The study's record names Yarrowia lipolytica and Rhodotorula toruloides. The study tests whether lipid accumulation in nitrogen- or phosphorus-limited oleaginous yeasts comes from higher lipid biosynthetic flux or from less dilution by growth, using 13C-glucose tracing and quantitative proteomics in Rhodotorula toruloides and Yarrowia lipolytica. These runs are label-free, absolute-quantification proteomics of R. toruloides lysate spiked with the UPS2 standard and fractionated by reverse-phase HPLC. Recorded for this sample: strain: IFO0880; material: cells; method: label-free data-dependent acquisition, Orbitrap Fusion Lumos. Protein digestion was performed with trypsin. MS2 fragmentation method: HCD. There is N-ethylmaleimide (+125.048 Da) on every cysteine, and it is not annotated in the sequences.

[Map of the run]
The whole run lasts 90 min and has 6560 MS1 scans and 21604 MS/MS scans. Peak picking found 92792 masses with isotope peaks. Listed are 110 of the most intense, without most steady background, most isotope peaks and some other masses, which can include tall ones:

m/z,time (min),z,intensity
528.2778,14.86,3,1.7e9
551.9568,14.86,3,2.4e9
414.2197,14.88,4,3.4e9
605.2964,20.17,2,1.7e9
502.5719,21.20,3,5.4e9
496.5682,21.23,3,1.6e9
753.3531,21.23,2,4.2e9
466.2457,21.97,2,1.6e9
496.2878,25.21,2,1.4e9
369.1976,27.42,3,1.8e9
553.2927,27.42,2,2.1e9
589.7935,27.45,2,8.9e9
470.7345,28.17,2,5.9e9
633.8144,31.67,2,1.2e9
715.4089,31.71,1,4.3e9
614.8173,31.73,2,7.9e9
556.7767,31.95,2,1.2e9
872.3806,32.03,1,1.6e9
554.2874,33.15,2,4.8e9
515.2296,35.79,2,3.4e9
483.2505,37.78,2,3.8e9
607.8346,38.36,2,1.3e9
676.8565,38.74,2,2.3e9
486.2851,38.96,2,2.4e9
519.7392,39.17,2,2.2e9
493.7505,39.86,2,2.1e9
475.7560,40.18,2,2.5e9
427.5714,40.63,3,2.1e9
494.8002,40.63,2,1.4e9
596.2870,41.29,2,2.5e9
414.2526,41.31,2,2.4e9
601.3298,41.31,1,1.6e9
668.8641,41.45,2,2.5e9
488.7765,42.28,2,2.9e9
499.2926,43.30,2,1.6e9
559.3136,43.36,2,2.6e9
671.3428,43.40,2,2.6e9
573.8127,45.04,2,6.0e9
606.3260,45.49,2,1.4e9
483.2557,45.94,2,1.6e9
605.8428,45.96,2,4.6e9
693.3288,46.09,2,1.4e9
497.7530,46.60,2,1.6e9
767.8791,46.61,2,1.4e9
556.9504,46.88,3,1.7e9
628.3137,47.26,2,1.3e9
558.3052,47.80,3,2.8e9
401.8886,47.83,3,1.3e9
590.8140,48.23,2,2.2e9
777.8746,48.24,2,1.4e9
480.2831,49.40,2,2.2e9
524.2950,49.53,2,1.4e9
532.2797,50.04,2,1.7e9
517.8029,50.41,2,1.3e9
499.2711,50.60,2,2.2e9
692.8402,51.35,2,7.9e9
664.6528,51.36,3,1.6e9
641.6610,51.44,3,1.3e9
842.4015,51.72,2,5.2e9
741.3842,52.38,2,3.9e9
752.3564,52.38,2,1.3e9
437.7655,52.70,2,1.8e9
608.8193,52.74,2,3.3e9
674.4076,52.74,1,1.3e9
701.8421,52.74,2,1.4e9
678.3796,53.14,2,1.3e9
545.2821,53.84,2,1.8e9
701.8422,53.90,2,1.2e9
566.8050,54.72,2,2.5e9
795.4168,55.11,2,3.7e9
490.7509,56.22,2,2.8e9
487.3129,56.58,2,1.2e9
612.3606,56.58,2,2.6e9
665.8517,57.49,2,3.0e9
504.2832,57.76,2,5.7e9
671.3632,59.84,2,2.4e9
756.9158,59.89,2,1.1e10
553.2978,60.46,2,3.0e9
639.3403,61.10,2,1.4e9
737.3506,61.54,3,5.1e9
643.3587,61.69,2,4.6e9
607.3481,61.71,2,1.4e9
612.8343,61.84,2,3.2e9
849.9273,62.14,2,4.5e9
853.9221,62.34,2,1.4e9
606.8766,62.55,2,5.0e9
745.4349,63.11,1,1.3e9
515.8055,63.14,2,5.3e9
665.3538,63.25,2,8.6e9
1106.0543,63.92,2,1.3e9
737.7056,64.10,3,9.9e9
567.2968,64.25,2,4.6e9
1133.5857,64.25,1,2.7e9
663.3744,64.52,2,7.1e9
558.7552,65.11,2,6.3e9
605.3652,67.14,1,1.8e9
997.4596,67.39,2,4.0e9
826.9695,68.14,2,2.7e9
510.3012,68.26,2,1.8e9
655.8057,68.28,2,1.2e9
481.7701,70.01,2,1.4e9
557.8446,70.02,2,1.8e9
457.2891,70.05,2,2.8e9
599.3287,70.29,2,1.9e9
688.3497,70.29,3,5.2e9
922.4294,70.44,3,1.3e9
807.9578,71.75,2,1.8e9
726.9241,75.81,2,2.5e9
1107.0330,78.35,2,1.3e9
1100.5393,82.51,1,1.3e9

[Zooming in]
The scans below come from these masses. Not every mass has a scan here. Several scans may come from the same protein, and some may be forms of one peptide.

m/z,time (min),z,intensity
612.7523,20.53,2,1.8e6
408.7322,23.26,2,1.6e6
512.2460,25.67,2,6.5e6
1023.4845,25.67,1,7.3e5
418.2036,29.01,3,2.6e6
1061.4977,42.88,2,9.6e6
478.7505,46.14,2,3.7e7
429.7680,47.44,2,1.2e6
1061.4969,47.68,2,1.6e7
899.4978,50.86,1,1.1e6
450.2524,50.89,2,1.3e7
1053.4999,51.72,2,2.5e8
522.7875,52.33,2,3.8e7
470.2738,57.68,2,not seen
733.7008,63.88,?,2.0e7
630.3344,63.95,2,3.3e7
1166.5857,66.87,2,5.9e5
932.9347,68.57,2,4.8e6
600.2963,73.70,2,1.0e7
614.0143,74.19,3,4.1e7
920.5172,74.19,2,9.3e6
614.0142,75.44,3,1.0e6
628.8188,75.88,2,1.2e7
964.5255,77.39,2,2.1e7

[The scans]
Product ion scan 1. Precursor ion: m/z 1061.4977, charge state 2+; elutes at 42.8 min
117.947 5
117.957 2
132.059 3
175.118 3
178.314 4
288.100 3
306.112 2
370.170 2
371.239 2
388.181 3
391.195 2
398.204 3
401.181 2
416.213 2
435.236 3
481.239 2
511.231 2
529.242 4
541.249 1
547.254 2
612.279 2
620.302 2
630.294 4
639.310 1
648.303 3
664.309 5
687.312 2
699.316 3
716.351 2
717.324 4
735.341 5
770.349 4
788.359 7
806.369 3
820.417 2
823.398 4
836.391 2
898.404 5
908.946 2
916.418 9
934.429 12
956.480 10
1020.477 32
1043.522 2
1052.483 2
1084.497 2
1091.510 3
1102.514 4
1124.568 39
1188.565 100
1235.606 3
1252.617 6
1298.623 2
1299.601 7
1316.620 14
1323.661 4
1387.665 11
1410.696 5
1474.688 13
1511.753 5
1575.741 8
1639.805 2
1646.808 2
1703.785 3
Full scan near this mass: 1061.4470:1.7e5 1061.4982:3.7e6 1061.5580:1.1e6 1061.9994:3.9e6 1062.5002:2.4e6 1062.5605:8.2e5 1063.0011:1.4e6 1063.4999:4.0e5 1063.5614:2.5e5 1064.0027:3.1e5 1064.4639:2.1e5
Call: MSSLGATSAQPAPSTAGGDLM(ox)R
Match probability: 99%
Fragment matches:
117.947 5 ?
117.957 2 ?
132.059 3 ?
175.118 3 y1
178.314 4 ?
288.100 3 b3-H2O
306.112 2 b3
370.170 2 ?
371.239 2 y3-CH4SO
388.181 3 int TSAQ
391.195 2 ?
398.204 3 ?
401.181 2 b4-H2O
416.213 2 ?
435.236 3 y3
481.239 2 ?
511.231 2 ?
529.242 4 b6-H2O
541.249 1 ?
547.254 2 b6
612.279 2 ?
620.302 2 a7
630.294 4 b7-H2O
639.310 1 ?
648.303 3 b7
664.309 5 y6
687.312 2 ?
699.316 3 ?
716.351 2 ?
717.324 4 b8-H2O
735.341 5 b8
770.349 4 ?
788.359 7 b9-H2O
806.369 3 b9
820.417 2 ?
823.398 4 ?
836.391 2 y8
898.404 5 ?
908.946 2 y19++
916.418 9 b10-H2O
934.429 12 b10
956.480 10 y10-CH4SO
1020.477 32 y10
1043.522 2 ?
1052.483 2 precursor-H2O++
1084.497 2 b12-H2O
1091.510 3 y11
1102.514 4 b12
1124.568 39 y12-CH4SO
1188.565 100 y12
1235.606 3 ?
1252.617 6 ?
1298.623 2 y13-H2O
1299.601 7 y13-NH3
1316.620 14 y13
1323.661 4 y14-CH4SO
1387.665 11 b15
1410.696 5 y15-CH4SO
1474.688 13 y15
1511.753 5 ?
1575.741 8 y16
1639.805 2 y18-CH4SO
1646.808 2 y17
1703.785 3 y18

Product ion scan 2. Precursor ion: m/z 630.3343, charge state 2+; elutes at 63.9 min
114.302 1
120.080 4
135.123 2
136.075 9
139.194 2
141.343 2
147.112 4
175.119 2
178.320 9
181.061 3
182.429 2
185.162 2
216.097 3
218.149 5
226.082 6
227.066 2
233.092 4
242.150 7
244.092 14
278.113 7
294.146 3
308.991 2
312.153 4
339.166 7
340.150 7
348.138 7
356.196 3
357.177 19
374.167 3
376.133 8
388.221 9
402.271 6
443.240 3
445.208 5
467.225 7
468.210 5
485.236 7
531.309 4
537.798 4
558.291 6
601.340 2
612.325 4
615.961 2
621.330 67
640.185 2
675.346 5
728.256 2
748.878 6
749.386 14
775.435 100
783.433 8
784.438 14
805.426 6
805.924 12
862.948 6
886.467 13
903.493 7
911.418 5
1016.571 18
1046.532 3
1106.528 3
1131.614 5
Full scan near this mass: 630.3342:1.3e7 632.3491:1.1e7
Call: QDLQPFEALAK
Match probability: 99%
Fragment matches:
114.302 1 ?
120.080 4 imm F
135.123 2 ?
136.075 9 ?
139.194 2 ?
141.343 2 ?
147.112 4 y1
175.119 2 ?
178.320 9 ?
181.061 3 ?
182.429 2 ?
185.162 2 ?
216.097 3 a2
218.149 5 y2
226.082 6 b2-H2O
227.066 2 b2-NH3
233.092 4 ?
242.150 7 int LQ
244.092 14 b2
278.113 7 ?
294.146 3 ?
308.991 2 ?
312.153 4 ?
339.166 7 b3-H2O
340.150 7 b3-NH3
348.138 7 ?
356.196 3 ?
357.177 19 b3
374.167 3 ?
376.133 8 ?
388.221 9 y7++
402.271 6 y4
443.240 3 y8-H2O++
445.208 5 int PFEA
467.225 7 b4-H2O
468.210 5 b4-NH3
485.236 7 b4
531.309 4 y5
537.798 4 ?
558.291 6 int PFEAL
601.340 2 ?
612.325 4 ?
615.961 2 ?
621.330 67 precursor-H2O++
640.185 2 ?
675.346 5 ?
728.256 2 ?
748.878 6 ?
749.386 14 ?
775.435 100 y7
783.433 8 ?
784.438 14 ?
805.426 6 ?
805.924 12 ?
862.948 6 ?
886.467 13 y8-NH3
903.493 7 y8
911.418 5 b8-H2O
1016.571 18 y9
1046.532 3 ?
1106.528 3 ?
1131.614 5 y10

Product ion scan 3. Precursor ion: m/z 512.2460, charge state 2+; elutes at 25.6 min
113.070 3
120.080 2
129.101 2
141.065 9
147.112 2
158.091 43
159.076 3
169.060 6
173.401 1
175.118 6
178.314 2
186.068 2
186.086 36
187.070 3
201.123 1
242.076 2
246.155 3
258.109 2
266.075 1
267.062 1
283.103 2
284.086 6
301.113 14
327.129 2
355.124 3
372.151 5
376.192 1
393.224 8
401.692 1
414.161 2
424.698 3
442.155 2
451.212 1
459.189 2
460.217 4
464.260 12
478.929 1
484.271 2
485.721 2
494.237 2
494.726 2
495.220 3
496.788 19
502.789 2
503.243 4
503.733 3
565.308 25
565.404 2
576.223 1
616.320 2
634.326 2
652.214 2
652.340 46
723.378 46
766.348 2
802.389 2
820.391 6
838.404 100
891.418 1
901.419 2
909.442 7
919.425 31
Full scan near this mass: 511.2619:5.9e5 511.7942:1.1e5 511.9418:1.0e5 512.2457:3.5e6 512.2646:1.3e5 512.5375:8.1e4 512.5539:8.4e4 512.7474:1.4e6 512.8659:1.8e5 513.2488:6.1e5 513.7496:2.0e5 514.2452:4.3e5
Call: NADASTAFAR
Match probability: 99%
Fragment matches:
113.070 3 ?
120.080 2 imm F
129.101 2 ?
141.065 9 int AS-H2O
147.112 2 ?
158.091 43 a2
159.076 3 int AS
169.060 6 b2-NH3
173.401 1 ?
175.118 6 y1
178.314 2 ?
186.068 2 ?
186.086 36 b2
187.070 3 int AD
201.123 1 ?
242.076 2 ?
246.155 3 y2
258.109 2 int ADA
266.075 1 ?
267.062 1 ?
283.103 2 b3-H2O
284.086 6 b3-NH3
301.113 14 b3
327.129 2 ?
355.124 3 b4-NH3
372.151 5 b4
376.192 1 ?
393.224 8 y3
401.692 1 ?
414.161 2 ?
424.698 3 ?
442.155 2 b5-NH3
451.212 1 ?
459.189 2 ?
460.217 4 ?
464.260 12 y4
478.929 1 ?
484.271 2 ?
485.721 2 ?
494.237 2 ?
494.726 2 ?
495.220 3 ?
496.788 19 ?
502.789 2 ?
503.243 4 precursor-H2O++
503.733 3 precursor-NH3++
565.308 25 y5
565.404 2 ?
576.223 1 ?
616.320 2 ?
634.326 2 y6-H2O
652.214 2 ?
652.340 46 y6
723.378 46 y7
766.348 2 ?
802.389 2 ?
820.391 6 y8-H2O
838.404 100 y8
891.418 1 ?
901.419 2 ?
909.442 7 y9
919.425 31 ?

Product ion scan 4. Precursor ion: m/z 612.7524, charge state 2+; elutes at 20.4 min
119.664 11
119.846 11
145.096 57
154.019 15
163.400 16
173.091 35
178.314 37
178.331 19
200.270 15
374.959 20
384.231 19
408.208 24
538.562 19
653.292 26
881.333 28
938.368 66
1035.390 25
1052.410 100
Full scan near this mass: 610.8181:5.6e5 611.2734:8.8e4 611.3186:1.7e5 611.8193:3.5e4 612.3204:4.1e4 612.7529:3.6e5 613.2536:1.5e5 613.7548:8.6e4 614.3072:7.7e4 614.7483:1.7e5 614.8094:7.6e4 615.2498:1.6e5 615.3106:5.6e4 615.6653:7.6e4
Call: TANGCNMSSSK
Match probability: 99%
Fragment matches:
119.664 11 ?
119.846 11 ?
145.096 57 a2
154.019 15 ?
163.400 16 ?
173.091 35 b2
178.314 37 ?
178.331 19 ?
200.270 15 ?
374.959 20 ?
384.231 19 ?
408.208 24 y4
538.562 19 ?
653.292 26 y6
881.333 28 ?
938.368 66 y8
1035.390 25 y9-NH3
1052.410 100 y9

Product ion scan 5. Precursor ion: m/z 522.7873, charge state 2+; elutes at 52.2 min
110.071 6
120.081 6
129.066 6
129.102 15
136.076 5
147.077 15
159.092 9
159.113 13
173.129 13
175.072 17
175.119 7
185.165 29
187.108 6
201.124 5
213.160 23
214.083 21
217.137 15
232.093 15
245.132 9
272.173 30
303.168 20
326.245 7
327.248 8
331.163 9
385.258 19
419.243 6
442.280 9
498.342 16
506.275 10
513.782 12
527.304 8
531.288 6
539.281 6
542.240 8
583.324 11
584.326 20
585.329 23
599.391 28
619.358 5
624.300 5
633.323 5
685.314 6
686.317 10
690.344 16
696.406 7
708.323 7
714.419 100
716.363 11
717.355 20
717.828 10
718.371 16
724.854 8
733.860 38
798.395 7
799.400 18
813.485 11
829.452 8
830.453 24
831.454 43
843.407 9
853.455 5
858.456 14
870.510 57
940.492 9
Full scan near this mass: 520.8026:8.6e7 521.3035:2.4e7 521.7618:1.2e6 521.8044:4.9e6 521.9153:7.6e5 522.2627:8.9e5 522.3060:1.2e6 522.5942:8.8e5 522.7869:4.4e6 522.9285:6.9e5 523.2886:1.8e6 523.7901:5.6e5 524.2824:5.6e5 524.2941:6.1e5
Call: SSGVDTLLPR
Match probability: 99%
Fragment matches:
110.071 6 ?
120.081 6 ?
129.066 6 ?
129.102 15 ?
136.076 5 ?
147.077 15 a2
159.092 9 ?
159.113 13 ?
173.129 13 ?
175.072 17 b2
175.119 7 y1
185.165 29 ?
187.108 6 ?
201.124 5 ?
213.160 23 ?
214.083 21 b3-H2O
217.137 15 ?
232.093 15 b3
245.132 9 ?
272.173 30 y2
303.168 20 a4
326.245 7 ?
327.248 8 ?
331.163 9 b4
385.258 19 y3
419.243 6 ?
442.280 9 ?
498.342 16 y4
506.275 10 ?
513.782 12 precursor-H2O++
527.304 8 ?
531.288 6 ?
539.281 6 ?
542.240 8 ?
583.324 11 ?
584.326 20 ?
585.329 23 ?
599.391 28 y5
619.358 5 ?
624.300 5 ?
633.323 5 ?
685.314 6 ?
686.317 10 ?
690.344 16 ?
696.406 7 y6-H2O
708.323 7 ?
714.419 100 y6
716.363 11 ?
717.355 20 ?
717.828 10 ?
718.371 16 ?
724.854 8 ?
733.860 38 ?
798.395 7 ?
799.400 18 ?
813.485 11 y7
829.452 8 ?
830.453 24 ?
831.454 43 ?
843.407 9 ?
853.455 5 ?
858.456 14 ?
870.510 57 y8
940.492 9 ?

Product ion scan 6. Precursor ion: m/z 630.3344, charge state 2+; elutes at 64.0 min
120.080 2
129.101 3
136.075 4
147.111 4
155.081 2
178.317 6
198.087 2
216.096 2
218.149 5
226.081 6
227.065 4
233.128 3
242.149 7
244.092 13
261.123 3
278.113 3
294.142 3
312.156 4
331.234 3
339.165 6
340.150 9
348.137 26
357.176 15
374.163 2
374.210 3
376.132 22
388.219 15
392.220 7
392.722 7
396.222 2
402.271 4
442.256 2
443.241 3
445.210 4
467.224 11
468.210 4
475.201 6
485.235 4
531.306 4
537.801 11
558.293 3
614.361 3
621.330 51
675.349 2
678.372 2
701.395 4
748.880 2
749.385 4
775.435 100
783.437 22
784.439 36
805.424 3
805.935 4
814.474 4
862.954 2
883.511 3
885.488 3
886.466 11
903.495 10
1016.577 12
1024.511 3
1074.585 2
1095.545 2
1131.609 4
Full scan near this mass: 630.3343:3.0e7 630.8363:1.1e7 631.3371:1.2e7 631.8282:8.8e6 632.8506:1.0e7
Same precursor as scan 2 and at about the same time. Recurring here: that scan's y2, y4, y5, y7, y7++, y8, y9 and y10.
Call: QDLQPFEALAK
Match probability: 99%
Fragment matches:
120.080 2 imm F
129.101 3 y1-H2O
136.075 4 ?
147.111 4 y1
155.081 2 ?
178.317 6 ?
198.087 2 ?
216.096 2 a2
218.149 5 y2
226.081 6 b2-H2O
227.065 4 b2-NH3
233.128 3 ?
242.149 7 int LQ
244.092 13 b2
261.123 3 ?
278.113 3 ?
294.142 3 ?
312.156 4 ?
331.234 3 y3
339.165 6 b3-H2O
340.150 9 b3-NH3
348.137 26 ?
357.176 15 b3
374.163 2 ?
374.210 3 ?
376.132 22 ?
388.219 15 y7++
392.220 7 ?
392.722 7 ?
396.222 2 ?
402.271 4 y4
442.256 2 ?
443.241 3 y8-H2O++
445.210 4 int PFEA
467.224 11 b4-H2O
468.210 4 b4-NH3
475.201 6 ?
485.235 4 b4
531.306 4 y5
537.801 11 ?
558.293 3 int PFEAL
614.361 3 ?
621.330 51 precursor-H2O++
675.349 2 ?
678.372 2 y6
701.395 4 ?
748.880 2 ?
749.385 4 ?
775.435 100 y7
783.437 22 ?
784.439 36 ?
805.424 3 ?
805.935 4 ?
814.474 4 ?
862.954 2 ?
883.511 3 ?
885.488 3 y8-H2O
886.466 11 y8-NH3
903.495 10 y8
1016.577 12 y9
1024.511 3 b9-H2O
1074.585 2 ?
1095.545 2 b10-H2O
1131.609 4 y10

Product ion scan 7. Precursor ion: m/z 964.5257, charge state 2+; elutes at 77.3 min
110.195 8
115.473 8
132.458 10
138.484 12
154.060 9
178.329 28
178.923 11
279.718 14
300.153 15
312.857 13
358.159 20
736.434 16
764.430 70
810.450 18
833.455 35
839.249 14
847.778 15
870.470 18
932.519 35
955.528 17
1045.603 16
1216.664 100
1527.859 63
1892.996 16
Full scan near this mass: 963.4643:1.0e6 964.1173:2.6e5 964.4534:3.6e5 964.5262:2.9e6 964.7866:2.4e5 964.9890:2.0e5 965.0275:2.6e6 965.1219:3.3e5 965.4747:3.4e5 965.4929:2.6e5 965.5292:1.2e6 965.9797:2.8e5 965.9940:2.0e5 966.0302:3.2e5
Call: LGETPTLGNLVTQSASLAR
Match probability: 90%
Fragment matches:
110.195 8 ?
115.473 8 ?
132.458 10 ?
138.484 12 ?
154.060 9 ?
178.329 28 ?
178.923 11 ?
279.718 14 ?
300.153 15 b3
312.857 13 ?
358.159 20 ?
736.434 16 ?
764.430 70 y15++
810.450 18 ?
833.455 35 y8
839.249 14 ?
847.778 15 ?
870.470 18 y17-H2O++
932.519 35 y9
955.528 17 precursor-H2O++
1045.603 16 y10
1216.664 100 y12
1527.859 63 y15
1892.996 16 ?

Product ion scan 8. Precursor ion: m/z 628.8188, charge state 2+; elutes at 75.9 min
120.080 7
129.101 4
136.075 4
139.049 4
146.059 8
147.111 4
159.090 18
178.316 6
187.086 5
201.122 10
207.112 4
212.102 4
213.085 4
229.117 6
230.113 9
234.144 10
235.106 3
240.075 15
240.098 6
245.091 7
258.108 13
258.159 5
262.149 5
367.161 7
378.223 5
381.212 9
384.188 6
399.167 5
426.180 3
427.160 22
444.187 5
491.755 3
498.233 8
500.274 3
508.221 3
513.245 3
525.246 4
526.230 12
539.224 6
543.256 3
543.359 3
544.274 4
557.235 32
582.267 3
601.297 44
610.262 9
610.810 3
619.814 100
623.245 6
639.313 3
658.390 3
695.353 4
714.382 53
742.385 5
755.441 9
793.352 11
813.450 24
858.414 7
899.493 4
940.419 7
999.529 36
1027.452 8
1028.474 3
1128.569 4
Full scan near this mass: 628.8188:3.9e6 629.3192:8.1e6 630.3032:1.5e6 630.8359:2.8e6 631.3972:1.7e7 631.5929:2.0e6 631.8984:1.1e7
Call: QEWVLGYFSK
Match probability: 99%
Fragment matches:
120.080 7 imm F
129.101 4 y1-H2O
136.075 4 imm Y
139.049 4 ?
146.059 8 ?
147.111 4 y1
159.090 18 imm W
178.316 6 ?
187.086 5 ?
201.122 10 ?
207.112 4 int FS-CO
212.102 4 ?
213.085 4 ?
229.117 6 ?
230.113 9 a2
234.144 10 y2
235.106 3 int FS
240.075 15 ?
240.098 6 b2-H2O
245.091 7 ?
258.108 13 b2
258.159 5 ?
262.149 5 ?
367.161 7 ?
378.223 5 ?
381.212 9 y3
384.188 6 ?
399.167 5 ?
426.180 3 b3-H2O
427.160 22 b3-NH3
444.187 5 b3
491.755 3 y8-NH3++
498.233 8 ?
500.274 3 y8++
508.221 3 ?
513.245 3 ?
525.246 4 b4-H2O
526.230 12 b4-NH3
539.224 6 ?
543.256 3 b4
543.359 3 ?
544.274 4 y4
557.235 32 ?
582.267 3 ?
601.297 44 y5
610.262 9 ?
610.810 3 ?
619.814 100 precursor-H2O++
623.245 6 ?
639.313 3 b5-NH3
658.390 3 ?
695.353 4 b6-H2O
714.382 53 y6
742.385 5 ?
755.441 9 ?
793.352 11 ?
813.450 24 y7
858.414 7 b7-H2O
899.493 4 ?
940.419 7 ?
999.529 36 y8
1027.452 8 ?
1028.474 3 ?
1128.569 4 y9

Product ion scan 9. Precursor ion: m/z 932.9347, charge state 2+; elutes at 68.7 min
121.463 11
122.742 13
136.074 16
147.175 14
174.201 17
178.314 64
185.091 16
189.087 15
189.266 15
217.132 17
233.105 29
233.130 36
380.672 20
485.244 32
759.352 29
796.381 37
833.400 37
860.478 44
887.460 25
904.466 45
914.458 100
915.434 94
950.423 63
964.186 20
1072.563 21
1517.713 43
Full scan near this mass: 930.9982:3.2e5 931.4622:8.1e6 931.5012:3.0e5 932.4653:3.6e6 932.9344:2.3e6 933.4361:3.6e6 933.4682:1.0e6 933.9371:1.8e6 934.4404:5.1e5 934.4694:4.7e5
Call: SPYPLDELPGASMTSGDK
Match probability: 60%
Fragment matches:
121.463 11 ?
122.742 13 ?
136.074 16 imm Y
147.175 14 ?
174.201 17 ?
178.314 64 ?
185.091 16 b2
189.087 15 ?
189.266 15 ?
217.132 17 ?
233.105 29 ?
233.130 36 ?
380.672 20 ?
485.244 32 ?
759.352 29 y15++
796.381 37 ?
833.400 37 ?
860.478 44 ?
887.460 25 ?
904.466 45 ?
914.458 100 ?
915.434 94 b8
950.423 63 y10
964.186 20 ?
1072.563 21 ?
1517.713 43 y15

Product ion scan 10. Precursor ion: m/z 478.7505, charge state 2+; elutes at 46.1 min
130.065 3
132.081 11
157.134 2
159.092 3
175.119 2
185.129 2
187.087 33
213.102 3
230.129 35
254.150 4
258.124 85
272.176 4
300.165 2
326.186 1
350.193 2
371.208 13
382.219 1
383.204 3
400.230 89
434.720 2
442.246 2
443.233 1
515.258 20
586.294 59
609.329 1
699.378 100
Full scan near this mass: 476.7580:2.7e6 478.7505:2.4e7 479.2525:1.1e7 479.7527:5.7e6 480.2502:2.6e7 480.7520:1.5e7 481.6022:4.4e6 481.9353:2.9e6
Call: AWLADPAGR
Match probability: 99%
Fragment matches:
130.065 3 ?
132.081 11 ?
157.134 2 int LA-CO
159.092 3 imm W
175.119 2 y1
185.129 2 int LA
187.087 33 ?
213.102 3 ?
230.129 35 a2
254.150 4 ?
258.124 85 b2
272.176 4 ?
300.165 2 ?
326.186 1 ?
350.193 2 y7++
371.208 13 b3
382.219 1 y4-H2O
383.204 3 y4-NH3
400.230 89 y4
434.720 2 y8-NH3++
442.246 2 b4
443.233 1 y8++
515.258 20 y5
586.294 59 y6
609.329 1 ?
699.378 100 y7

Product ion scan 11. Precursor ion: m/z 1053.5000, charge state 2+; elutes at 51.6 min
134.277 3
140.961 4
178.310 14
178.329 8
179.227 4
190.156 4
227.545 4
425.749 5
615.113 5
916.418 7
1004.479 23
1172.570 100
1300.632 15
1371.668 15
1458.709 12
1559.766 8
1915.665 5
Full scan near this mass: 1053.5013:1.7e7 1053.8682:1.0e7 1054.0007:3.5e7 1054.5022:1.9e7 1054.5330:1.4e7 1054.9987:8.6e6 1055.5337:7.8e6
Relative to scan 1, this peptide measures about 16.00 Da lighter. Shifted by that mass: that scan's y10 to 1004.479, y12 to 1172.570, y13 to 1300.632, y16 to 1559.766.
Call: MSSLGATSAQPAPSTAGGDLMR
Match probability: 90%
Fragment matches:
134.277 3 ?
140.961 4 ?
178.310 14 ?
178.329 8 ?
179.227 4 ?
190.156 4 ?
227.545 4 ?
425.749 5 ?
615.113 5 ?
916.418 7 b10-H2O
1004.479 23 y10
1172.570 100 y12
1300.632 15 y13
1371.668 15 y14
1458.709 12 b16
1559.766 8 y16
1915.665 5 ?

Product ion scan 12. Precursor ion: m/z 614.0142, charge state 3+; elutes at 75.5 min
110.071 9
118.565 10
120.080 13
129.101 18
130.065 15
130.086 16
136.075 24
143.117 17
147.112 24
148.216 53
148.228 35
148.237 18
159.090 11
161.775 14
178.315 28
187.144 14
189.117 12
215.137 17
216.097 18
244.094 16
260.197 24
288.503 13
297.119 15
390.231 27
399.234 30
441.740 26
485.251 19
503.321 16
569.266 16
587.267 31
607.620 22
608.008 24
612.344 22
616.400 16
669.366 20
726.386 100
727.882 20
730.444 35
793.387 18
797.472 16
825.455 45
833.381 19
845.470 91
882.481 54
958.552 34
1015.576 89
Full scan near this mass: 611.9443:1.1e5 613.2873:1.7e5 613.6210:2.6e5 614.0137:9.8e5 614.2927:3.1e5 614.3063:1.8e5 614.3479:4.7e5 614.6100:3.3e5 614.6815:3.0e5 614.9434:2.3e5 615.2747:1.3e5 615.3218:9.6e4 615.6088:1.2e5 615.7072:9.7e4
Call: LRDGGIGGVGLDNLISGVK
Match probability: 99%
Fragment matches:
110.071 9 ?
118.565 10 ?
120.080 13 ?
129.101 18 y1-H2O
130.065 15 ?
130.086 16 y1-NH3
136.075 24 ?
143.117 17 ?
147.112 24 y1
148.216 53 ?
148.228 35 ?
148.237 18 ?
159.090 11 ?
161.775 14 ?
178.315 28 ?
187.144 14 ?
189.117 12 ?
215.137 17 ?
216.097 18 ?
244.094 16 ?
260.197 24 ?
288.503 13 ?
297.119 15 ?
390.231 27 y4
399.234 30 ?
441.740 26 b10++
485.251 19 ?
503.321 16 y5
569.266 16 ?
587.267 31 ?
607.620 22 ?
608.008 24 precursor-H2O+++
612.344 22 b6
616.400 16 y6
669.366 20 b7
726.386 100 b8
727.882 20 ?
730.444 35 y7
793.387 18 ?
797.472 16 ?
825.455 45 b9
833.381 19 ?
845.470 91 y8
882.481 54 b10
958.552 34 y9
1015.576 89 y10

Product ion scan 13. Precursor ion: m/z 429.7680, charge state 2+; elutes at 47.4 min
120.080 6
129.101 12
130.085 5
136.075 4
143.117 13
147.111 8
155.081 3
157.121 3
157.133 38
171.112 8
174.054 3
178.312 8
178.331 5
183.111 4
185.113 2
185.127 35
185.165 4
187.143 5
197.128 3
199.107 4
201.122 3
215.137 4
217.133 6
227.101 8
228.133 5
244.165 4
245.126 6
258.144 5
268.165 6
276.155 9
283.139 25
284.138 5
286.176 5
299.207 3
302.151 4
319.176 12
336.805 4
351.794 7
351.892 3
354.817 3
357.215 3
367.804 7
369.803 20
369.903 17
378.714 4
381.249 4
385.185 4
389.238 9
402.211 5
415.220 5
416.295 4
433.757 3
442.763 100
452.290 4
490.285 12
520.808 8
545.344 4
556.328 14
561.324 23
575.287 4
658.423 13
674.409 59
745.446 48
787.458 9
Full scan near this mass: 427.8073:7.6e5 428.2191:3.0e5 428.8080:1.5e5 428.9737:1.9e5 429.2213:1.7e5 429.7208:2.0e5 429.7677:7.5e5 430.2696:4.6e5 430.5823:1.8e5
Call: IALATLEK
Match probability: 99%
Fragment matches:
120.080 6 ?
129.101 12 y1-H2O
130.085 5 y1-NH3
136.075 4 ?
143.117 13 ?
147.111 8 y1
155.081 3 ?
157.121 3 ?
157.133 38 a2
171.112 8 ?
174.054 3 ?
178.312 8 ?
178.331 5 ?
183.111 4 ?
185.113 2 ?
185.127 35 b2
185.165 4 ?
187.143 5 ?
197.128 3 ?
199.107 4 ?
201.122 3 ?
215.137 4 ?
217.133 6 ?
227.101 8 ?
228.133 5 ?
244.165 4 ?
245.126 6 ?
258.144 5 y2-H2O
268.165 6 int LAT-H2O
276.155 9 y2
283.139 25 ?
284.138 5 ?
286.176 5 int LAT
299.207 3 ?
302.151 4 ?
319.176 12 ?
336.805 4 ?
351.794 7 ?
351.892 3 ?
354.817 3 ?
357.215 3 int ALAT
367.804 7 ?
369.803 20 ?
369.903 17 ?
378.714 4 ?
381.249 4 ?
385.185 4 ?
389.238 9 y3
402.211 5 ?
415.220 5 int ATLE
416.295 4 ?
433.757 3 ?
442.763 100 ?
452.290 4 b5-H2O
490.285 12 y4
520.808 8 ?
545.344 4 ?
556.328 14 ?
561.324 23 y5
575.287 4 ?
658.423 13 ?
674.409 59 y6
745.446 48 y7
787.458 9 ?

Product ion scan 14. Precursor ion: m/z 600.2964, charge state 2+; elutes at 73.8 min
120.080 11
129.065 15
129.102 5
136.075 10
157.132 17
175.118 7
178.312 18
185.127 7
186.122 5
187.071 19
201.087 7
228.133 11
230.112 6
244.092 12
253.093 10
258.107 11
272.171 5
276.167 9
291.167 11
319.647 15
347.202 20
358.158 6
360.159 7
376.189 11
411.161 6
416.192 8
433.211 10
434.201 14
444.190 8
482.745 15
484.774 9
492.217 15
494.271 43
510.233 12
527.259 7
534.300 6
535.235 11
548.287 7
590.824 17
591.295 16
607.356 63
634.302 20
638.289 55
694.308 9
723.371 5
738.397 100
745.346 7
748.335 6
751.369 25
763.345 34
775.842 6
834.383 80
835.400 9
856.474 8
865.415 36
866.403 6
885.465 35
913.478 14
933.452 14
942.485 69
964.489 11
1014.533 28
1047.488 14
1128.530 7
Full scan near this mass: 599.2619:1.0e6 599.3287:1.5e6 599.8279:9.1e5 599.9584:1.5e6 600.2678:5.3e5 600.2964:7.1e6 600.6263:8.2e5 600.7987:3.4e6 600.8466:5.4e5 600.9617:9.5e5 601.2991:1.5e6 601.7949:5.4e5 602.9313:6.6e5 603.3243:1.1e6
Call: AGEGFMLFATR
Match probability: 99%
Fragment matches:
120.080 11 imm F
129.065 15 b2
129.102 5 ?
136.075 10 ?
157.132 17 ?
175.118 7 y1
178.312 18 ?
185.127 7 ?
186.122 5 ?
187.071 19 ?
201.087 7 ?
228.133 11 ?
230.112 6 a3
244.092 12 int GEG
253.093 10 ?
258.107 11 b3
272.171 5 ?
276.167 9 y2
291.167 11 ?
319.647 15 ?
347.202 20 y3
358.158 6 ?
360.159 7 ?
376.189 11 ?
411.161 6 ?
416.192 8 ?
433.211 10 ?
434.201 14 ?
444.190 8 b5-H2O
482.745 15 ?
484.774 9 ?
492.217 15 ?
494.271 43 y4
510.233 12 ?
527.259 7 y9-H2O++
534.300 6 ?
535.235 11 ?
548.287 7 ?
590.824 17 ?
591.295 16 precursor-H2O++
607.356 63 y5
634.302 20 ?
638.289 55 ?
694.308 9 ?
723.371 5 ?
738.397 100 y6
745.346 7 ?
748.335 6 ?
751.369 25 ?
763.345 34 ?
775.842 6 ?
834.383 80 ?
835.400 9 ?
856.474 8 ?
865.415 36 ?
866.403 6 ?
885.465 35 y7
913.478 14 ?
933.452 14 ?
942.485 69 y8
964.489 11 ?
1014.533 28 ?
1047.488 14 ?
1128.530 7 ?

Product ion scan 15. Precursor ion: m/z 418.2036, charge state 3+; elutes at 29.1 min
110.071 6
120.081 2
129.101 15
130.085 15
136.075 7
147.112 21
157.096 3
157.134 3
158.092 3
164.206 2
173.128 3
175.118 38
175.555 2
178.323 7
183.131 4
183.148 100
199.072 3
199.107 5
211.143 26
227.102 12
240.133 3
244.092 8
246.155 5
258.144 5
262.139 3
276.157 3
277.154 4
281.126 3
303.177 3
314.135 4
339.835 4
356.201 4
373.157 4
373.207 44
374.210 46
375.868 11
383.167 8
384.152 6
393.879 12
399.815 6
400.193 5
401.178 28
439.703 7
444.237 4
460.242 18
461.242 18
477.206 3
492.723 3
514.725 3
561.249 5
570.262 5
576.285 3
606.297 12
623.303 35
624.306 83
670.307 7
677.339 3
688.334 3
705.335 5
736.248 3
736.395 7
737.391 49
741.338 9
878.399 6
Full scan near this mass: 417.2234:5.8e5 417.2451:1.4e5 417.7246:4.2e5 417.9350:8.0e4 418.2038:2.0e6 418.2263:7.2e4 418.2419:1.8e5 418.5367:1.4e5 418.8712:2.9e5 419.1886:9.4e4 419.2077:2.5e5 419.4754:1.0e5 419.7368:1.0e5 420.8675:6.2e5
Call: unknown

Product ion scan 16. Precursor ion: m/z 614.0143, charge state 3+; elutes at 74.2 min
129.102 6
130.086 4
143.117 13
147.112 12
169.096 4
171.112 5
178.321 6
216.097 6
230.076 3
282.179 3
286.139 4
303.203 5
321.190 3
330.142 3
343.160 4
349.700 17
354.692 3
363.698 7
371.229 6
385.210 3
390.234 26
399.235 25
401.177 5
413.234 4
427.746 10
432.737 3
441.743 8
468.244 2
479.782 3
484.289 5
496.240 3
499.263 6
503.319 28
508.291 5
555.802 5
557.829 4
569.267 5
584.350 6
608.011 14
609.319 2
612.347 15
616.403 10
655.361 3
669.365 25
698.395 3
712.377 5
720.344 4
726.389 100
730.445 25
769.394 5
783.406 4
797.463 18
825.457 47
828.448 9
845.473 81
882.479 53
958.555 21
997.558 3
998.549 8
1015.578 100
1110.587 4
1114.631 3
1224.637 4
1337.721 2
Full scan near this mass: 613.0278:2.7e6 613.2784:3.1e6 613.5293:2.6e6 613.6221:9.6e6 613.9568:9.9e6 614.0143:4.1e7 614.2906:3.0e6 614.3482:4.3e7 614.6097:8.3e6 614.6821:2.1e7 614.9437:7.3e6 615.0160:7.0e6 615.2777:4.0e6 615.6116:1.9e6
Same precursor as scan 12. Recurring here: that scan's y1, y4, y5, y6, y7, y8, y9 and y10.
Call: LRDGGIGGVGLDNLISGVK
Match probability: 99%
Fragment matches:
129.102 6 y1-H2O
130.086 4 y1-NH3
143.117 13 int GI-CO
147.112 12 y1
169.096 4 ?
171.112 5 int GI
178.321 6 ?
216.097 6 ?
230.076 3 int DN
282.179 3 ?
286.139 4 int GLD
303.203 5 y3
321.190 3 ?
330.142 3 ?
343.160 4 int LDN
349.700 17 ?
354.692 3 b8-H2O++
363.698 7 b8++
371.229 6 int LISG
385.210 3 int VGLD
390.234 26 y4
399.235 25 ?
401.177 5 ?
413.234 4 b9++
427.746 10 ?
432.737 3 b10-H2O++
441.743 8 b10++
468.244 2 ?
479.782 3 y9++
484.289 5 ?
496.240 3 ?
499.263 6 b5
503.319 28 y5
508.291 5 y10++
555.802 5 b12++
557.829 4 y11++
569.267 5 ?
584.350 6 a6
608.011 14 precursor-H2O+++
609.319 2 ?
612.347 15 b6
616.403 10 y6
655.361 3 ?
669.365 25 b7
698.395 3 a8
712.377 5 ?
720.344 4 ?
726.389 100 b8
730.445 25 y7
769.394 5 ?
783.406 4 ?
797.463 18 a9
825.457 47 b9
828.448 9 y8-NH3
845.473 81 y8
882.479 53 b10
958.555 21 y9
997.558 3 y10-H2O
998.549 8 y10-NH3
1015.578 100 y10
1110.587 4 b12
1114.631 3 ?
1224.637 4 b13
1337.721 2 b14

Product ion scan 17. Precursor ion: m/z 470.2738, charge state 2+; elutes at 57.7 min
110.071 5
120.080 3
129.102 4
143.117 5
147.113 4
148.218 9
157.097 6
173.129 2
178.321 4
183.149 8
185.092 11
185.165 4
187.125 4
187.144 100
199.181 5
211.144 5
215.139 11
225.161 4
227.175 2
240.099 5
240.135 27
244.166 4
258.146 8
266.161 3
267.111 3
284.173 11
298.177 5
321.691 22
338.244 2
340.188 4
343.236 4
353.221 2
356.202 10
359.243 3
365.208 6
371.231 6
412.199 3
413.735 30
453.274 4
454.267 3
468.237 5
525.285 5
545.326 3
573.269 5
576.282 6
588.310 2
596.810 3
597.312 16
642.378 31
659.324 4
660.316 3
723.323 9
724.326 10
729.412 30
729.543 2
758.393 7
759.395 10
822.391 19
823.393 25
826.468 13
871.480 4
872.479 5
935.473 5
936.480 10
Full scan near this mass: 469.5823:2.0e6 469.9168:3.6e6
Call: LPSPWLAR
Match probability: 75%
Fragment matches:
110.071 5 ?
120.080 3 ?
129.102 4 ?
143.117 5 ?
147.113 4 ?
148.218 9 ?
157.097 6 ?
173.129 2 ?
178.321 4 ?
183.149 8 a2
185.092 11 ?
185.165 4 ?
187.125 4 ?
187.144 100 ?
199.181 5 ?
211.144 5 b2
215.139 11 ?
225.161 4 ?
227.175 2 ?
240.099 5 ?
240.135 27 ?
244.166 4 ?
258.146 8 ?
266.161 3 ?
267.111 3 ?
284.173 11 ?
298.177 5 b3
321.691 22 y5++
338.244 2 ?
340.188 4 ?
343.236 4 ?
353.221 2 ?
356.202 10 y6-H2O++
359.243 3 y3
365.208 6 y6++
371.231 6 ?
412.199 3 ?
413.735 30 y7++
453.274 4 ?
454.267 3 ?
468.237 5 ?
525.285 5 ?
545.326 3 y4
573.269 5 ?
576.282 6 ?
588.310 2 ?
596.810 3 ?
597.312 16 ?
642.378 31 y5
659.324 4 ?
660.316 3 ?
723.323 9 ?
724.326 10 ?
729.412 30 y6
729.543 2 ?
758.393 7 ?
759.395 10 ?
822.391 19 ?
823.393 25 ?
826.468 13 y7
871.480 4 ?
872.479 5 ?
935.473 5 ?
936.480 10 ?
Likely interfering peptide: TLGSLIVM(ox)YEHK (3+), giving y1 147.113, b2 215.139, y2 284.173, y4 576.282, y5 723.323, y6 822.391, y7 935.473

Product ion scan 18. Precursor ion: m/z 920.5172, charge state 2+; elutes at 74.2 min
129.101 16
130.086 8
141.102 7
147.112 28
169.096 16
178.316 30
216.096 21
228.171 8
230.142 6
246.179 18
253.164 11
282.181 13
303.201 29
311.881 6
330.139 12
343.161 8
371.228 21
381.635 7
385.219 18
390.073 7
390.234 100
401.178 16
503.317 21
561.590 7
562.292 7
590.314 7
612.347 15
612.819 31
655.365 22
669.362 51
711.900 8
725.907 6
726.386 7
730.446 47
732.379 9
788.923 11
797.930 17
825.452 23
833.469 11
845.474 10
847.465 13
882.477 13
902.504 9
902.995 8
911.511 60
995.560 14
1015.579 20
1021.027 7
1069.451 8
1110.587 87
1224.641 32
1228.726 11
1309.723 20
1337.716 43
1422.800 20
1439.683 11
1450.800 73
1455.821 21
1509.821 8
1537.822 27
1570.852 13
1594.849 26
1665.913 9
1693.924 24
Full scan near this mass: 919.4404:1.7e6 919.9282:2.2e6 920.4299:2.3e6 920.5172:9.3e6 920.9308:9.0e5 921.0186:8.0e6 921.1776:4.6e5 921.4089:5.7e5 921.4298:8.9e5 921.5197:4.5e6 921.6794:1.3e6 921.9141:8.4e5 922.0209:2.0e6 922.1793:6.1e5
Same neutral mass as scan 12, in a different charge state. Shared peaks include scan 12's b9, b10, y1, y4, y5, y7, y8 and y10.
Call: LRDGGIGGVGLDNLISGVK
Match probability: 99%
Fragment matches:
129.101 16 y1-H2O
130.086 8 y1-NH3
141.102 7 ?
147.112 28 y1
169.096 16 ?
178.316 30 ?
216.096 21 ?
228.171 8 y2-H2O
230.142 6 ?
246.179 18 y2
253.164 11 b2-NH3
282.181 13 ?
303.201 29 y3
311.881 6 ?
330.139 12 ?
343.161 8 int LDN
371.228 21 int LISG
381.635 7 ?
385.219 18 b3
390.073 7 ?
390.234 100 y4
401.178 16 ?
503.317 21 y5
561.590 7 ?
562.292 7 ?
590.314 7 ?
612.347 15 b6
612.819 31 b13++
655.365 22 ?
669.362 51 b7
711.900 8 ?
725.907 6 b15++
726.386 7 b8
730.446 47 y7
732.379 9 ?
788.923 11 b17-H2O++
797.930 17 b17++
825.452 23 b9
833.469 11 ?
845.474 10 y8
847.465 13 b18++
882.477 13 b10
902.504 9 ?
902.995 8 ?
911.511 60 precursor-H2O++
995.560 14 b11
1015.579 20 y10
1021.027 7 ?
1069.451 8 ?
1110.587 87 b12
1224.641 32 b13
1228.726 11 ?
1309.723 20 a14
1337.716 43 b14
1422.800 20 a15
1439.683 11 ?
1450.800 73 b15
1455.821 21 y16
1509.821 8 ?
1537.822 27 b16
1570.852 13 y17
1594.849 26 b17
1665.913 9 ?
1693.924 24 b18

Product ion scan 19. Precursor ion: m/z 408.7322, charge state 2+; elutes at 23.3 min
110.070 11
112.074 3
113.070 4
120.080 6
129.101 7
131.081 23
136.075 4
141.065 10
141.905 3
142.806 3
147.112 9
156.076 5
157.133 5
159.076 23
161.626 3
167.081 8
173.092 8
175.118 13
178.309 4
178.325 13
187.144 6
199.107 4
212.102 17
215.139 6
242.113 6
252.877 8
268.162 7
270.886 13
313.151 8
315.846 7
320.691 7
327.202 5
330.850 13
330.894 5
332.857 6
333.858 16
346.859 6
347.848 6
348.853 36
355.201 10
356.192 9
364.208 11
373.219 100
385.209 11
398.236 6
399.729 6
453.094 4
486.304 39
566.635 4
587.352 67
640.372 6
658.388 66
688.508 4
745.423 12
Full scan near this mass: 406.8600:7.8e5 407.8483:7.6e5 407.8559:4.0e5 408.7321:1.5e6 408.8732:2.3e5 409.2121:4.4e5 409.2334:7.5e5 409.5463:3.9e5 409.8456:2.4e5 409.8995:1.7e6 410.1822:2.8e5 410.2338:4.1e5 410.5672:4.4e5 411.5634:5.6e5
Call: ASATLPTR
Match probability: 98%
Fragment matches:
110.070 11 ?
112.074 3 ?
113.070 4 ?
120.080 6 ?
129.101 7 ?
131.081 23 a2
136.075 4 ?
141.065 10 b2-H2O
141.905 3 ?
142.806 3 ?
147.112 9 ?
156.076 5 ?
157.133 5 ?
159.076 23 b2
161.626 3 ?
167.081 8 ?
173.092 8 int AT
175.118 13 y1
178.309 4 ?
178.325 13 ?
187.144 6 int TL-CO
199.107 4 int PT
212.102 17 b3-H2O
215.139 6 int TL
242.113 6 ?
252.877 8 ?
268.162 7 ?
270.886 13 ?
313.151 8 b4-H2O
315.846 7 ?
320.691 7 y6-H2O++
327.202 5 ?
330.850 13 ?
330.894 5 ?
332.857 6 ?
333.858 16 ?
346.859 6 ?
347.848 6 ?
348.853 36 ?
355.201 10 ?
356.192 9 y3-NH3
364.208 11 y7-H2O++
373.219 100 y3
385.209 11 ?
398.236 6 ?
399.729 6 precursor-H2O++
453.094 4 ?
486.304 39 y4
566.635 4 ?
587.352 67 y5
640.372 6 y6-H2O
658.388 66 y6
688.508 4 ?
745.423 12 y7

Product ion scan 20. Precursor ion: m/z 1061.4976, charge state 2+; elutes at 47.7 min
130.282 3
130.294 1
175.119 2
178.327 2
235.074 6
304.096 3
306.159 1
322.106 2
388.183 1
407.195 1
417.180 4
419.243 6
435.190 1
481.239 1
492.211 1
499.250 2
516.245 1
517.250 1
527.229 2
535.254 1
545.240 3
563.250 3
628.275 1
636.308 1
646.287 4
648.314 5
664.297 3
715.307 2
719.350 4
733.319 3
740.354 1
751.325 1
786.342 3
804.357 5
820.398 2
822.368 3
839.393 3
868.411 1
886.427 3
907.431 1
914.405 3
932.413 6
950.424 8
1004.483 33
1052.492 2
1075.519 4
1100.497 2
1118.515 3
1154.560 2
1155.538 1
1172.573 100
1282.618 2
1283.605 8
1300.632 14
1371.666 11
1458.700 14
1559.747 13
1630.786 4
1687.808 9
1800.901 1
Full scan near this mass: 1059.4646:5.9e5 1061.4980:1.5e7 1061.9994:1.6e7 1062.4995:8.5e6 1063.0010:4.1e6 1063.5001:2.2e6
Against scan 11, this peptide measures about 16.00 Da heavier. Shared peaks include scan 11's y10, y12, y13, y14 and y16.
Call: M(ox)SSLGATSAQPAPSTAGGDLMR
Match probability: 99%
Fragment matches:
130.282 3 ?
130.294 1 ?
175.119 2 y1
178.327 2 ?
235.074 6 b2
304.096 3 b3-H2O
306.159 1 y2
322.106 2 b3
388.183 1 int TSAQ
407.195 1 a4
417.180 4 b4-H2O
419.243 6 y3
435.190 1 b4
481.239 1 ?
492.211 1 b5
499.250 2 b6-CH4SO
516.245 1 ?
517.250 1 ?
527.229 2 ?
535.254 1 a6
545.240 3 b6-H2O
563.250 3 b6
628.275 1 ?
636.308 1 ?
646.287 4 b7-H2O
648.314 5 y6
664.297 3 b7
715.307 2 ?
719.350 4 y7
733.319 3 b8-H2O
740.354 1 ?
751.325 1 b8
786.342 3 ?
804.357 5 b9-H2O
820.398 2 y8
822.368 3 b9
839.393 3 ?
868.411 1 ?
886.427 3 b10-CH4SO
907.431 1 y9
914.405 3 ?
932.413 6 b10-H2O
950.424 8 b10
1004.483 33 y10
1052.492 2 precursor-H2O++
1075.519 4 y11
1100.497 2 b12-H2O
1118.515 3 b12
1154.560 2 y12-H2O
1155.538 1 y12-NH3
1172.573 100 y12
1282.618 2 y13-H2O
1283.605 8 y13-NH3
1300.632 14 y13
1371.666 11 y14
1458.700 14 y15
1559.747 13 y16
1630.786 4 y17
1687.808 9 y18
1800.901 1 y19

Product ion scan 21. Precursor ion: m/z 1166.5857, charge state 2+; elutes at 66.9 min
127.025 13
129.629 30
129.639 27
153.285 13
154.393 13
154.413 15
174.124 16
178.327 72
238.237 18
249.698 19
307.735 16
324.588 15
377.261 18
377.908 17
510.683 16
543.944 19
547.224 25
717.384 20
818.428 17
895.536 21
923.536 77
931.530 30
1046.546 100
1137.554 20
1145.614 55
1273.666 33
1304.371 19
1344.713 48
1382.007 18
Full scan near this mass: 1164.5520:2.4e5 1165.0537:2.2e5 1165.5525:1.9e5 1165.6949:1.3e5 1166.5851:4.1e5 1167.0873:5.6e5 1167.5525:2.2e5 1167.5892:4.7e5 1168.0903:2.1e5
Call: STGVSDVNDLAQVDLTSNAANLK
Match probability: 90%
Fragment matches:
127.025 13 ?
129.629 30 ?
129.639 27 ?
153.285 13 ?
154.393 13 ?
154.413 15 ?
174.124 16 ?
178.327 72 ?
238.237 18 ?
249.698 19 ?
307.735 16 ?
324.588 15 ?
377.261 18 ?
377.908 17 ?
510.683 16 ?
543.944 19 ?
547.224 25 ?
717.384 20 y7
818.428 17 y8
895.536 21 ?
923.536 77 ?
931.530 30 y9
1046.546 100 y10
1137.554 20 ?
1145.614 55 y11
1273.666 33 y12
1304.371 19 ?
1344.713 48 y13
1382.007 18 ?

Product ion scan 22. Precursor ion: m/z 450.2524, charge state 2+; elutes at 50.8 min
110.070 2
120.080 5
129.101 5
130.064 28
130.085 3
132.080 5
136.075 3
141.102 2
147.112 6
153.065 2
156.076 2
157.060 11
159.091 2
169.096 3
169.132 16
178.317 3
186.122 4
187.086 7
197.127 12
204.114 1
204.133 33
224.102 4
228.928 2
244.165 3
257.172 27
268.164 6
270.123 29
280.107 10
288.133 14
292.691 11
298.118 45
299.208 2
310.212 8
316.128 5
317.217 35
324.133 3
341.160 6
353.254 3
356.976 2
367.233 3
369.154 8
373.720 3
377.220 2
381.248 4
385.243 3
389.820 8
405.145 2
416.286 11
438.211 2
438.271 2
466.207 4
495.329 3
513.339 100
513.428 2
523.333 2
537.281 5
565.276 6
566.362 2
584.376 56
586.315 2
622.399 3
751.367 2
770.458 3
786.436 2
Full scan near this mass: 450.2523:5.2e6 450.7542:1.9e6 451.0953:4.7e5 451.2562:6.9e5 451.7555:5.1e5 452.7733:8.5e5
Call: EWAPVIGK
Match probability: 99%
Fragment matches:
110.070 2 ?
120.080 5 ?
129.101 5 y1-H2O
130.064 28 ?
130.085 3 y1-NH3
132.080 5 ?
136.075 3 ?
141.102 2 int AP-CO
147.112 6 y1
153.065 2 ?
156.076 2 ?
157.060 11 ?
159.091 2 imm W
169.096 3 int AP
169.132 16 int PV-CO
178.317 3 ?
186.122 4 y2-H2O
187.086 7 ?
197.127 12 int PV
204.114 1 ?
204.133 33 y2
224.102 4 ?
228.928 2 ?
244.165 3 ?
257.172 27 y5++
268.164 6 int APV
270.123 29 ?
280.107 10 ?
288.133 14 a2
292.691 11 y6++
298.118 45 b2-H2O
299.208 2 y3-H2O
310.212 8 int PVI
316.128 5 b2
317.217 35 y3
324.133 3 ?
341.160 6 ?
353.254 3 ?
356.976 2 ?
367.233 3 int PVIG
369.154 8 b3-H2O
373.720 3 ?
377.220 2 y7-NH3++
381.248 4 int APVI
385.243 3 ?
389.820 8 ?
405.145 2 ?
416.286 11 y4
438.211 2 ?
438.271 2 ?
466.207 4 b4-H2O
495.329 3 ?
513.339 100 y5
513.428 2 ?
523.333 2 ?
537.281 5 ?
565.276 6 b5-H2O
566.362 2 ?
584.376 56 y6
586.315 2 ?
622.399 3 ?
751.367 2 ?
770.458 3 y7
786.436 2 ?

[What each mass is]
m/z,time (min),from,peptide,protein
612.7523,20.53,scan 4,TANGCNMSSSK,a variant or close relative of Golgi transport protein Sly1 (A0A511KGV4)
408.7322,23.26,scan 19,ASATLPTR,Midasin (A0A0K3CGH4)
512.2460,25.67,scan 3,NADASTAFAR,1-phosphatidylinositol 4-kinase (A0A0K3CFU3)
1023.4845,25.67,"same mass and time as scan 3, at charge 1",NADASTAFAR,1-phosphatidylinositol 4-kinase (A0A0K3CFU3)
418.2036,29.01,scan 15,not assigned,-
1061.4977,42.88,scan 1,MSSLGATSAQPAPSTAGGDLM(ox)R,a variant or close relative of Golgi transport protein Sly1 (A0A511KGV4)
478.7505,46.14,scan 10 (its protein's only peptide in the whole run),AWLADPAGR,PRT1 (rests on one peptide)
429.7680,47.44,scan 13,IALATLEK,1-phosphatidylinositol 4-kinase (A0A0K3CFU3)
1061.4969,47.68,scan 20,M(ox)SSLGATSAQPAPSTAGGDLMR,a variant or close relative of Golgi transport protein Sly1 (A0A511KGV4)
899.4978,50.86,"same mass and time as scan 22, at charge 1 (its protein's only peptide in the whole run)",EWAPVIGK,"Amino-acid acetyltransferase, mitochondrial (A0A2T0A665) (rests on one peptide)"
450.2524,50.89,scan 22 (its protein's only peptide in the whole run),EWAPVIGK,"Amino-acid acetyltransferase, mitochondrial (A0A2T0A665) (rests on one peptide)"
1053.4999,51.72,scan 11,MSSLGATSAQPAPSTAGGDLMR,a variant or close relative of Golgi transport protein Sly1 (A0A511KGV4)
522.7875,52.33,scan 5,SSGVDTLLPR,Midasin (A0A0K3CGH4)
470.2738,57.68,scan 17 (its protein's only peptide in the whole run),LPSPWLAR (uncertain),"RHTO0S07e05820g1_1 (A0A061B5L0), if the peptide is right (rests on one peptide)"
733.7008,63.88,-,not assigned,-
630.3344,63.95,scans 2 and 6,QDLQPFEALAK,Midasin (A0A0K3CGH4)
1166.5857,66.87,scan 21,STGVSDVNDLAQVDLTSNAANLK,Golgi transport protein Sly1 (A0A511KGV4)
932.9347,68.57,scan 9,SPYPLDELPGASMTSGDK (uncertain),"MYST-type HAT domain-containing protein (A0A0K3CLX1), if the peptide is right"
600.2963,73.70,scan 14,AGEGFMLFATR,Midasin (A0A0K3CGH4)
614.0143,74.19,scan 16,LRDGGIGGVGLDNLISGVK,Golgi transport protein Sly1 (A0A511KGV4)
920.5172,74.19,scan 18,LRDGGIGGVGLDNLISGVK,Golgi transport protein Sly1 (A0A511KGV4)
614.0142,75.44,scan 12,LRDGGIGGVGLDNLISGVK,Golgi transport protein Sly1 (A0A511KGV4)
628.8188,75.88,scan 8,QEWVLGYFSK,MYST-type HAT domain-containing protein (A0A0K3CLX1)
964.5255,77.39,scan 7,LGETPTLGNLVTQSASLAR,Midasin (A0A0K3CGH4)

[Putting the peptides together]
- Scans 1, 4, 11, 12, 16, 18, 20 and 21: 4 peptides of Golgi transport protein Sly1 (Rt10032_c07g3162, A0A511KGV4) or of its close relatives.
- Scans 2, 5, 6, 7, 14 and 19: 5 peptides of Midasin (FGENESH: predicted gene_6.433, A0A0K3CGH4). These scans cover residues 642-652, 2320-2327, 2329-2339, 3084-3102 and 3560-3569 of its 5355 residues.
- Scans 3 and 13: 2 peptides of 1-phosphatidylinositol 4-kinase (FGENESH: predicted gene_7.54, A0A0K3CFU3). These scans cover residues 230-237 and 978-987 of its 1907 residues.